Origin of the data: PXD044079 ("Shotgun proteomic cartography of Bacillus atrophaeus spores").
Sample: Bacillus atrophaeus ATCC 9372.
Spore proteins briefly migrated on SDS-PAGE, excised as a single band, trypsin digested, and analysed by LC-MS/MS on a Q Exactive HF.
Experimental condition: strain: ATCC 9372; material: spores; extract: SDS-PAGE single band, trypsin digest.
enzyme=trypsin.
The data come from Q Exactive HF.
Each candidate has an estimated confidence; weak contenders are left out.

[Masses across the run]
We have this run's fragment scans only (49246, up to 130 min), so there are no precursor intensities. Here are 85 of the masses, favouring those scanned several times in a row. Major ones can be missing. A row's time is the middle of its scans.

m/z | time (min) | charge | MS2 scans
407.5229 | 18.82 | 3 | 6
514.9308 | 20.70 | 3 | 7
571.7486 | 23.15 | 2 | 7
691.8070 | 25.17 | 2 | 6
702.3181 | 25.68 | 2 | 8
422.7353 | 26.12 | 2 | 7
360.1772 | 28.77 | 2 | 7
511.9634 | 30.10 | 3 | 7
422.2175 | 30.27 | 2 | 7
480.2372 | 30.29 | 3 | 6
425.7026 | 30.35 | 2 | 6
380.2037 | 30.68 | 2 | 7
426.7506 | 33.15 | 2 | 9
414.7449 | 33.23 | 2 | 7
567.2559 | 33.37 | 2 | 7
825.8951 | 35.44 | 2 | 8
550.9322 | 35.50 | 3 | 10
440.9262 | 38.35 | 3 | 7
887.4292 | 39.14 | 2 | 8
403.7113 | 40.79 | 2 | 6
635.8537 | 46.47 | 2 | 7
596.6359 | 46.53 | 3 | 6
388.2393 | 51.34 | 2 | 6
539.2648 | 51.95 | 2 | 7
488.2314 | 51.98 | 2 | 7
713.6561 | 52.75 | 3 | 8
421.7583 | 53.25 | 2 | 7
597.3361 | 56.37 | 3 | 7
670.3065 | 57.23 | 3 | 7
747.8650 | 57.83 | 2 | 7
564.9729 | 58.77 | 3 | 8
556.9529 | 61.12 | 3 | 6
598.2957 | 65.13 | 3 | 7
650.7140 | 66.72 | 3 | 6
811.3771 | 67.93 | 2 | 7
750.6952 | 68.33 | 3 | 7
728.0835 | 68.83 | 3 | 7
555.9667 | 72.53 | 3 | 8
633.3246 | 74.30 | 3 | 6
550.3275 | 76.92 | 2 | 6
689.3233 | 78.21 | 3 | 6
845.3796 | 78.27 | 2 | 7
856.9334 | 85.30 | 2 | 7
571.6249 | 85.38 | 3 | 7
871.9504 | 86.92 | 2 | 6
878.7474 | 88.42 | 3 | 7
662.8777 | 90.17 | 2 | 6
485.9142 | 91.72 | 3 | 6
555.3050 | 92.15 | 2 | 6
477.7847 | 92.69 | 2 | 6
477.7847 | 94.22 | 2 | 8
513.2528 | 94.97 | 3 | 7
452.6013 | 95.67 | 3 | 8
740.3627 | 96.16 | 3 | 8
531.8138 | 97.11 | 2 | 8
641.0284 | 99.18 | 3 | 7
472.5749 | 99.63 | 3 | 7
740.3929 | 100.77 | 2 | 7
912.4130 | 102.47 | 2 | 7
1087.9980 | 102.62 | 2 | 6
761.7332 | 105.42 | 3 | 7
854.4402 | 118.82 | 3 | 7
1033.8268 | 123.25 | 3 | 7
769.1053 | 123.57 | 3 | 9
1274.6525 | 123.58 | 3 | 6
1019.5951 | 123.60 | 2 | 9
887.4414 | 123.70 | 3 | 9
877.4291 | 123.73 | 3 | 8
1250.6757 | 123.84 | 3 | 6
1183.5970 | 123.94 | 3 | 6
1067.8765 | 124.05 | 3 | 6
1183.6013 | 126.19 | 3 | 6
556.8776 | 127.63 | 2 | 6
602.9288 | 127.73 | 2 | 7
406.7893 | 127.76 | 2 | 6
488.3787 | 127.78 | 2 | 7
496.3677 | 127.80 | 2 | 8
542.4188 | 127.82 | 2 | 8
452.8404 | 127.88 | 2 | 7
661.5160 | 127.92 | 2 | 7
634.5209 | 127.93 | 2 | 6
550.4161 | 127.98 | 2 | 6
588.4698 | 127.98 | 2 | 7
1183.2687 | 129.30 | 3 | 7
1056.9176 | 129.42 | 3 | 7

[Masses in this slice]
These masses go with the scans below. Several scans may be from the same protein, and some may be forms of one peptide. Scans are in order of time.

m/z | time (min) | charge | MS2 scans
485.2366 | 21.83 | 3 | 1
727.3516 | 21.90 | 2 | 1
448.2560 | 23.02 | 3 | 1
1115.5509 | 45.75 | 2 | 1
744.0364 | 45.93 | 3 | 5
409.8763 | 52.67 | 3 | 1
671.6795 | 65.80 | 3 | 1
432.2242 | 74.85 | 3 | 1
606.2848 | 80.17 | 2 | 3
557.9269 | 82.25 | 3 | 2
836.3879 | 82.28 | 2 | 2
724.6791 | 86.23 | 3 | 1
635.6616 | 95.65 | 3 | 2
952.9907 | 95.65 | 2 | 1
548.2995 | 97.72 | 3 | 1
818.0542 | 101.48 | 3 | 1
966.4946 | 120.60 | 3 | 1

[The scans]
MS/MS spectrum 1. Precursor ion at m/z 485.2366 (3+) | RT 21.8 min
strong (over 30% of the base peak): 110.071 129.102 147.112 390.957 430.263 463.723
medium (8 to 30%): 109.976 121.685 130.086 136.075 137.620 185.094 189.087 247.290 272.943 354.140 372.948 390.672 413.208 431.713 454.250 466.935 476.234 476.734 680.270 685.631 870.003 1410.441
First choice: SEHYYSEKPSVK (90%)
Protein: Ribosomal RNA methyltransferase (BATR1942_19140, A0ABM5M3L5)
Assignments:
* 129.102 = y_1-H2O
* 430.263 = y_4
* 110.071 = H immonium
* 147.112 = y_1
* 354.140 = b_3
* 130.086 = y_1-NH3
* 189.087 = a_2
* 136.075 = Y immonium
* 680.270 = b_5

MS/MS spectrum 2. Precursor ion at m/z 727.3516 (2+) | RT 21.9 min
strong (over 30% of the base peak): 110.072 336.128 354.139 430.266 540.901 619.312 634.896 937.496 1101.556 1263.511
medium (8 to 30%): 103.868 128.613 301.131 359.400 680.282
First choice: SEHYYSEKPSVK (90%)
Protein: Ribosomal RNA methyltransferase (BATR1942_19140, A0ABM5M3L5)
Assignments:
* 354.139 = b_3
* 937.496 = y_8
* 430.266 = y_4
* 336.128 = b_3-H2O
* 619.312 = y_10++
* 110.072 = H immonium
* 301.131 = internal HY

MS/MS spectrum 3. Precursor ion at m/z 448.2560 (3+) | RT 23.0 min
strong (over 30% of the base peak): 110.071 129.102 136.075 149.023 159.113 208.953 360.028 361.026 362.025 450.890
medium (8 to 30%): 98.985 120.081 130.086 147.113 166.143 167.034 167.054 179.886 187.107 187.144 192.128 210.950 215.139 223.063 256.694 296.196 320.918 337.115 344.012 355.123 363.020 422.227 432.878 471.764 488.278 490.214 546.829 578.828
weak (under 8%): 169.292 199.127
First choice: SVTLVHKGNIM[Oxidation]K (90%)
Protein: Isocitrate dehydrogenase [NADP] (BATR1942_12350, A0ABM5M049)
Assignments:
* 159.113 = a_2
* 110.071 = H immonium
* 129.102 = y_1-H2O
* 147.113 = y_1
* 546.829 = y_10-CH4SO++
* 187.107 = b_2
* 422.227 = y_7++
* 130.086 = y_1-NH3
* 578.828 = y_10++
* 471.764 = y_8++

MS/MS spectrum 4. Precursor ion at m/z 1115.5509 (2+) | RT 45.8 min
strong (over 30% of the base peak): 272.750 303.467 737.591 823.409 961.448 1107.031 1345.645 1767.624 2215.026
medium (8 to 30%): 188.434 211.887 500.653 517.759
First choice: IVEQDGKDAANKAQSEAEAAGK (60%); another sequence or form (40%)
Protein: Isocitrate dehydrogenase [NADP] (BATR1942_12350, A0ABM5M049), if the peptide is right
Assignments:
* 1107.031 = prec-NH3++
* 823.409 = y_17++
* 1345.645 = y_14
* 961.448 = y_10

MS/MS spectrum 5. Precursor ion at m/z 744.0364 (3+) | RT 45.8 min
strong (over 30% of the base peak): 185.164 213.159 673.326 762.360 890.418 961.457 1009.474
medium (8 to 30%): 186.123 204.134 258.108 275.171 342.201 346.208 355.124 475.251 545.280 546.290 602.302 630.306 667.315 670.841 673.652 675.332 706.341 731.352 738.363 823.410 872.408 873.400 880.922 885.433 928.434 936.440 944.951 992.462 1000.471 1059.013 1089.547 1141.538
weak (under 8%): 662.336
First choice: IVEQDGKDAANKAQSEAEAAGK (99%)
Protein: Isocitrate dehydrogenase [NADP] (BATR1942_12350, A0ABM5M049)
Assignments:
* 185.164 = a_2
* 1009.474 = y_20++
* 213.159 = b_2
* 961.457 = y_10
* 762.360 = y_8
* 890.418 = y_9
* 823.410 = y_17++
* 204.134 = y_2
* 346.208 = y_4
* 1000.471 = y_20-H2O++
* 275.171 = y_3
* 706.341 = y_21+++
* 880.922 = y_18++
* 936.440 = y_19-NH3++
* 873.400 = y_9-NH3
* 546.290 = y_6
* 738.363 = prec-NH3+++
* 342.201 = b_3
* 1059.013 = y_21++
* 872.408 = y_9-H2O
* 944.951 = y_19++
* 670.841 = b_13++
* 885.433 = b_8
* 675.332 = y_7
* 475.251 = y_5
* 630.306 = y_19+++
* 186.123 = y_2-H2O
* 602.302 = y_12++
* 1141.538 = b_11
* 258.108 = internal EQ
* 545.280 = y_11++
* 1089.547 = y_11
* 662.336 = b_13-NH3++

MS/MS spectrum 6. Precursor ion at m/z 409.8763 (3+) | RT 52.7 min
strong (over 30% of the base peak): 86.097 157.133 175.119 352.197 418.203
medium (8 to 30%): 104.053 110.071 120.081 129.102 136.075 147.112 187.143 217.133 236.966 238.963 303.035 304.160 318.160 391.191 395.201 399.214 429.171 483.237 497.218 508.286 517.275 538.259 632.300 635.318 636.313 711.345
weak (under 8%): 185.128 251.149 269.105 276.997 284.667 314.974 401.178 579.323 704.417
First choice: TIHMIDVNER (99%)
Protein: Ribosomal RNA methyltransferase (BATR1942_19140, A0ABM5M3L5)
Assignments:
* 86.097 = L/I immonium
* 418.203 = y_3
* 175.119 = y_1
* 352.197 = b_3
* 110.071 = H immonium
* 711.345 = b_6
* 497.218 = internal HMID
* 483.237 = b_4
* 517.275 = y_4
* 632.300 = y_5
* 304.160 = y_2
* 187.143 = a_2
* 104.053 = M immonium
* 401.178 = y_3-NH3
* 269.105 = internal HM
* 251.149 = internal IH

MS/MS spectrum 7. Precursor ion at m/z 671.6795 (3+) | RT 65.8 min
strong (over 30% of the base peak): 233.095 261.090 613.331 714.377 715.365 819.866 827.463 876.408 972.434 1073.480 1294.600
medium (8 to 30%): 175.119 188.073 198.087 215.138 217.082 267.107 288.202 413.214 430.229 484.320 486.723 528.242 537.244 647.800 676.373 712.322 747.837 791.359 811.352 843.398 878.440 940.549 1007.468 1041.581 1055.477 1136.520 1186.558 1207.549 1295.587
First choice: TDLRGGDQETLLTSIHEK (90%)
Protein: Metal-binding hydrolase (BATR1942_10710, A0ABM5LYQ9)
Assignments:
* 714.377 = y_6
* 827.463 = y_7
* 1073.480 = b_10
* 613.331 = y_5
* 972.434 = b_9
* 413.214 = y_3
* 843.398 = b_8
* 940.549 = y_8
* 1055.477 = b_10-H2O
* 1041.581 = y_9
* 537.244 = b_10++
* 215.138 = internal TL
* 528.242 = b_10-H2O++
* 486.723 = b_9++
* 1186.558 = b_11
* 267.107 = internal HE
* 217.082 = b_2

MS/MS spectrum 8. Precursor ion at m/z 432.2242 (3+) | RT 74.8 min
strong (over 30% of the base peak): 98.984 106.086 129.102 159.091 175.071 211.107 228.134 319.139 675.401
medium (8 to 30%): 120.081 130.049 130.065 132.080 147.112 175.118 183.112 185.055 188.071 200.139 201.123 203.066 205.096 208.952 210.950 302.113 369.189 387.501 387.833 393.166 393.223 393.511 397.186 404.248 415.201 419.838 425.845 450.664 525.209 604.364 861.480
First choice: no reliable match

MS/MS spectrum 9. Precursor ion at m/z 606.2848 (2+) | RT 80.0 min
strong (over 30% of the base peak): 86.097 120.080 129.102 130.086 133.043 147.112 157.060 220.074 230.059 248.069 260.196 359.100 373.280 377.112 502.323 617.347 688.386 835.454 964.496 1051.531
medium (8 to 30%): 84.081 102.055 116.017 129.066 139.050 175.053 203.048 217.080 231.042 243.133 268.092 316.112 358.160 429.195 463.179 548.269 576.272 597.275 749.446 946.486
First choice: C[Carbamidomethyl]SEFADELIK (99%)
Protein: Isocitrate dehydrogenase [NADP] (BATR1942_12350, A0ABM5M049)
Assignments:
* 835.454 = y_7
* 220.074 = a_2
* 688.386 = y_6
* 133.043 = a_1
* 359.100 = b_3-H2O
* 86.097 = L/I immonium
* 248.069 = b_2
* 964.496 = y_8
* 377.112 = b_3
* 147.112 = y_1
* 617.347 = y_5
* 120.080 = F immonium
* 1051.531 = y_9
* 129.102 = y_1-H2O
* 260.196 = y_2
* 502.323 = y_4
* 230.059 = b_2-H2O
* 130.086 = y_1-NH3
* 373.280 = y_3
* 429.195 = internal ADEL
* 102.055 = E immonium
* 84.081 = K-NH3 immonium
* 946.486 = y_8-H2O
* 358.160 = internal DEL
* 316.112 = internal ADE
* 597.275 = prec-H2O++
* 217.080 = internal SE
* 243.133 = internal EL
* 463.179 = internal EFAD

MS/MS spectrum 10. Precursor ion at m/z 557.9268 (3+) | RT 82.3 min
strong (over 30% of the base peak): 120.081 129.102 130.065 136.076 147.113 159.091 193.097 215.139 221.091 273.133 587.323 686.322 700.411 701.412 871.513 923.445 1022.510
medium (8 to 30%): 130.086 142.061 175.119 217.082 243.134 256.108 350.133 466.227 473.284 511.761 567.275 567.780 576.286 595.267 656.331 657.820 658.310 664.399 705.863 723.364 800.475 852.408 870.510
First choice: NWGYEVAEKEFGDK (99%)
Protein: Isocitrate dehydrogenase [NADP] (BATR1942_12350, A0ABM5M049)
Assignments:
* 129.102 = y_1-H2O
* 273.133 = a_2
* 923.445 = y_8
* 136.076 = Y immonium
* 686.322 = y_12++
* 193.097 = internal GY-CO
* 120.081 = F immonium
* 159.091 = W immonium
* 221.091 = internal GY
* 1022.510 = y_9
* 147.113 = y_1
* 350.133 = internal GYE
* 723.364 = y_6
* 576.286 = y_10++
* 657.820 = y_11++
* 130.086 = y_1-NH3
* 852.408 = y_7
* 511.761 = y_9++
* 595.267 = y_5
* 567.780 = y_10-H2O++ M+1
* 466.227 = y_4
* 567.275 = y_10-H2O++

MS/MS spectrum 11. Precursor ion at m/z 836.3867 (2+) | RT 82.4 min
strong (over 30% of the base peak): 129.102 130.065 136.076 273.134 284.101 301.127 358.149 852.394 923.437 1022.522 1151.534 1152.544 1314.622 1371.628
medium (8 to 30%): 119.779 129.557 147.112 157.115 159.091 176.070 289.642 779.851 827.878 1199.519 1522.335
The same neutral mass as scan 10, at another charge and at about the same time. Shared peaks include scan 10's y_1, y_7, y_8 and y_9.
First choice: NWGYEVAEKEFGDK (90%)
Protein: Isocitrate dehydrogenase [NADP] (BATR1942_12350, A0ABM5M049)
Assignments:
* 273.134 = a_2
* 923.437 = y_8
* 301.127 = b_2
* 1371.628 = y_12
* 136.076 = Y immonium
* 358.149 = b_3
* 129.102 = y_1-H2O
* 1022.522 = y_9
* 852.394 = y_7
* 284.101 = b_2-NH3
* 1152.544 = y_10 M+1
* 1314.622 = y_11
* 1151.534 = y_10
* 147.112 = y_1
* 827.878 = prec-NH3++
* 159.091 = W immonium

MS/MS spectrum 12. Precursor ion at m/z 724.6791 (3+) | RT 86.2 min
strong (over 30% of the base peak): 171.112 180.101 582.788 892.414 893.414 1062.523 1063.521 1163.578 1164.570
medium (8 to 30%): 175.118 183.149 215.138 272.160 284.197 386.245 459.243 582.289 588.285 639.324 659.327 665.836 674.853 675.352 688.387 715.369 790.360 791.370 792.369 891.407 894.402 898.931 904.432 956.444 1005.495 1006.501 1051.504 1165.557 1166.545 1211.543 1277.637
First choice: LM[Oxidation]DGATEVKC[Carbamidomethyl]SEFADELIK (60%); another sequence or form (40%)
Protein: Isocitrate dehydrogenase [NADP] (BATR1942_12350, A0ABM5M049), if the peptide is right
Assignments:
* 1211.543 = y_10
* 956.444 = y_17++
* 898.931 = y_16++
* 688.387 = y_6
Likely interfering peptide: VALTGLTMAEHFR (2+), giving b_2 171.112, y_1 175.118, b_3 284.197, y_3 459.243, y_4 588.285, y_5 659.327

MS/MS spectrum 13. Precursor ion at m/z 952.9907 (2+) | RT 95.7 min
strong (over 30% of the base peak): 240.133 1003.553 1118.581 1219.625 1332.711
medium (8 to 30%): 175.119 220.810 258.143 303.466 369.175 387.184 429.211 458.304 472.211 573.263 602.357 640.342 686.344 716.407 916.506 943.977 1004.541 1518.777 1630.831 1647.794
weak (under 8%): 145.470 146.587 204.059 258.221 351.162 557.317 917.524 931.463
First choice: EKEWLTDSSLNGSGLLR (99%)
Protein: Metal-binding hydrolase (BATR1942_10710, A0ABM5LYQ9)
Assignments:
* 1219.625 = y_12
* 1332.711 = y_13
* 1118.581 = y_11
* 1003.553 = y_10
* 240.133 = b_2-H2O
* 387.184 = b_3
* 1647.794 = y_15
* 1518.777 = y_14
* 916.506 = y_9
* 943.977 = prec-H2O++
* 258.143 = b_2
* 686.344 = b_5
* 369.175 = b_3-H2O
* 716.407 = y_7
* 175.119 = y_1
* 573.263 = b_4
* 429.211 = internal EWL
* 1630.831 = y_15-NH3
* 458.304 = y_4
* 602.357 = y_6

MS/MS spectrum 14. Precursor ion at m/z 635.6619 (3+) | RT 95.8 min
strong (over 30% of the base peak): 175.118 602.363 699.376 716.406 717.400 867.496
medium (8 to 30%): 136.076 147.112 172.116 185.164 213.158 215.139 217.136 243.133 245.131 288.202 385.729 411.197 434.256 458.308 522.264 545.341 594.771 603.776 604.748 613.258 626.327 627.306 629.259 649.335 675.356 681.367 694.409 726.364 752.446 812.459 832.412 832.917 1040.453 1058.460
Same neutral mass as scan 13, at another charge and at about the same time. Recurring here: that scan's y_1, y_4, y_6 and y_7.
First choice: EKEWLTDSSLNGSGLLR (90%)
Protein: Metal-binding hydrolase (BATR1942_10710, A0ABM5LYQ9)
Assignments:
* 716.406 = y_7
* 602.363 = y_6
* 175.118 = y_1
* 699.376 = y_7-NH3
* 458.308 = y_4
* 545.341 = y_5
* 812.459 = y_8-NH3
* 288.202 = y_2

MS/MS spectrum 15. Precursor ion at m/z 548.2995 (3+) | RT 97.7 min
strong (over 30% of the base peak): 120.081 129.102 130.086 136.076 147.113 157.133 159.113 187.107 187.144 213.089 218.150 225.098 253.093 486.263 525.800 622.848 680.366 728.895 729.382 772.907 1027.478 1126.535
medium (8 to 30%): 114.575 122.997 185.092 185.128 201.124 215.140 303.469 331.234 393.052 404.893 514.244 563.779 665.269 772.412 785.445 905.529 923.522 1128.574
First choice: VSPDFPRDVAEVIAK (99%)
Protein: Metal-dependent phosphohydrolase (BATR1942_16755, A0ABN3ZFB1)
Assignments:
* 728.895 = y_13++
* 486.263 = y_13+++
* 622.848 = y_11++
* 120.081 = F immonium
* 129.102 = y_1-H2O
* 147.113 = y_1
* 187.107 = b_2
* 680.366 = y_12++
* 159.113 = a_2
* 130.086 = y_1-NH3
* 218.150 = y_2
* 772.907 = y_14++ M+1
* 331.234 = y_3
* 772.412 = y_14++
* 201.124 = y_2-NH3

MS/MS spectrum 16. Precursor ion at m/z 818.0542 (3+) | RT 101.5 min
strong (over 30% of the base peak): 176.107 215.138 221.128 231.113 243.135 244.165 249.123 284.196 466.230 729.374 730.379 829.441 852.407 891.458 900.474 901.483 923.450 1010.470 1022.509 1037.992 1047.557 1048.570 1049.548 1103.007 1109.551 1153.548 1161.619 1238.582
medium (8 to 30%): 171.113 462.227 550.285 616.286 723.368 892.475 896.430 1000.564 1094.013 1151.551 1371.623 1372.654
Relative to scan 11, the neutral mass is about 780.38 Da heavier. Recurring here: scan 11's y_7, y_8, y_9, y_10 and y_12.
First choice: FTEGAFKNWGYEVAEKEFGDK (90%)
Protein: Isocitrate dehydrogenase [NADP] (BATR1942_12350, A0ABM5M049)
Assignments:
* 923.450 = y_8
* 221.128 = a_2
* 1022.509 = y_9
* 852.407 = y_7
* 231.113 = b_2-H2O
* 249.123 = b_2
* 466.230 = y_4
* 1037.992 = y_18++
* 1151.551 = y_10
* 1371.623 = y_12
* 723.368 = y_6
* 462.227 = y_8++
* 1094.013 = y_19-NH3++

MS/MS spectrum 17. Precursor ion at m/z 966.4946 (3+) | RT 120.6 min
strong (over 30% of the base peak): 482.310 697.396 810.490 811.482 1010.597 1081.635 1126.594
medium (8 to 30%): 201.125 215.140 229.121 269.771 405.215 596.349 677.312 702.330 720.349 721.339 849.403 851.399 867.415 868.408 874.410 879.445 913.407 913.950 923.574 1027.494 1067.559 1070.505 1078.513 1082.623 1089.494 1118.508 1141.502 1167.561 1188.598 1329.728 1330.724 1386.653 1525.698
First choice: IYQSDLFSNVDSAQTFASIITNPPIR (90%)
Protein: Ribosomal RNA methyltransferase (BATR1942_19140, A0ABM5M3L5)
Assignments:
* 482.310 = y_4
* 810.490 = y_7
* 1010.597 = y_9
* 697.396 = y_6
* 1081.635 = y_10
* 596.349 = y_5
* 1167.561 = b_10
* 923.574 = y_8
* 867.415 = b_7
* 1330.724 = y_12 M+1
* 849.403 = b_7-H2O
* 201.125 = internal SI
* 215.140 = internal IT
* 1329.728 = y_12
* 720.349 = b_6
* 405.215 = b_3

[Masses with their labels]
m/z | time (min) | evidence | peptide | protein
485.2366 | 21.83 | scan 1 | SEHYYSEKPSVK | Ribosomal RNA methyltransferase (A0ABM5M3L5)
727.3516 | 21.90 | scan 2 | SEHYYSEKPSVK | Ribosomal RNA methyltransferase (A0ABM5M3L5)
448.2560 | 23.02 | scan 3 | SVTLVHKGNIM[Oxidation]K | Isocitrate dehydrogenase [NADP] (A0ABM5M049)
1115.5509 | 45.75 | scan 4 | IVEQDGKDAANKAQSEAEAAGK (uncertain) | Isocitrate dehydrogenase [NADP] (A0ABM5M049), if the peptide is right
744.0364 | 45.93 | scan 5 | IVEQDGKDAANKAQSEAEAAGK | Isocitrate dehydrogenase [NADP] (A0ABM5M049)
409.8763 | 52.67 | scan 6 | TIHMIDVNER | Ribosomal RNA methyltransferase (A0ABM5M3L5)
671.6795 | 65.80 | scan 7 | TDLRGGDQETLLTSIHEK | Metal-binding hydrolase (A0ABM5LYQ9)
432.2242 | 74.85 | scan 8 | unlabelled | -
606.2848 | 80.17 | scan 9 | C[Carbamidomethyl]SEFADELIK | Isocitrate dehydrogenase [NADP] (A0ABM5M049)
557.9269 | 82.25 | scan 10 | NWGYEVAEKEFGDK | Isocitrate dehydrogenase [NADP] (A0ABM5M049)
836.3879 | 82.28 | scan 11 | NWGYEVAEKEFGDK | Isocitrate dehydrogenase [NADP] (A0ABM5M049)
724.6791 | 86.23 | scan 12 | LM[Oxidation]DGATEVKC[Carbamidomethyl]SEFADELIK (uncertain) | Isocitrate dehydrogenase [NADP] (A0ABM5M049), if the peptide is right
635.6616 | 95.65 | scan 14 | EKEWLTDSSLNGSGLLR | Metal-binding hydrolase (A0ABM5LYQ9)
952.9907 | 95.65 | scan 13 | EKEWLTDSSLNGSGLLR | Metal-binding hydrolase (A0ABM5LYQ9)
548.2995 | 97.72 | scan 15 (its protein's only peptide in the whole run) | VSPDFPRDVAEVIAK | Metal-dependent phosphohydrolase (A0ABN3ZFB1) (rests on one peptide)
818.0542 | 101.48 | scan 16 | FTEGAFKNWGYEVAEKEFGDK | Isocitrate dehydrogenase [NADP] (A0ABM5M049)
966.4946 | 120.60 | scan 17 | IYQSDLFSNVDSAQTFASIITNPPIR | Ribosomal RNA methyltransferase (A0ABM5M3L5)

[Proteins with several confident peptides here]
- Scans 1, 2, 6 and 17: 3 peptides of Ribosomal RNA methyltransferase (BATR1942_19140, A0ABM5M3L5). These scans cover residues 2-13, 84-93 and 112-137 of its 201 residues.
- Scans 3, 5, 9, 10, 11 and 16: 5 peptides of Isocitrate dehydrogenase [NADP] (BATR1942_12350, A0ABM5M049). These scans cover residues 215-247, 257-278 and 411-420 of its 423 residues. Scans 4 and 12 may belong here too.
- Scans 7, 13 and 14: 2 peptides of Metal-binding hydrolase (BATR1942_10710, A0ABM5LYQ9). These scans cover residues 81-97 and 160-177 of its 212 residues.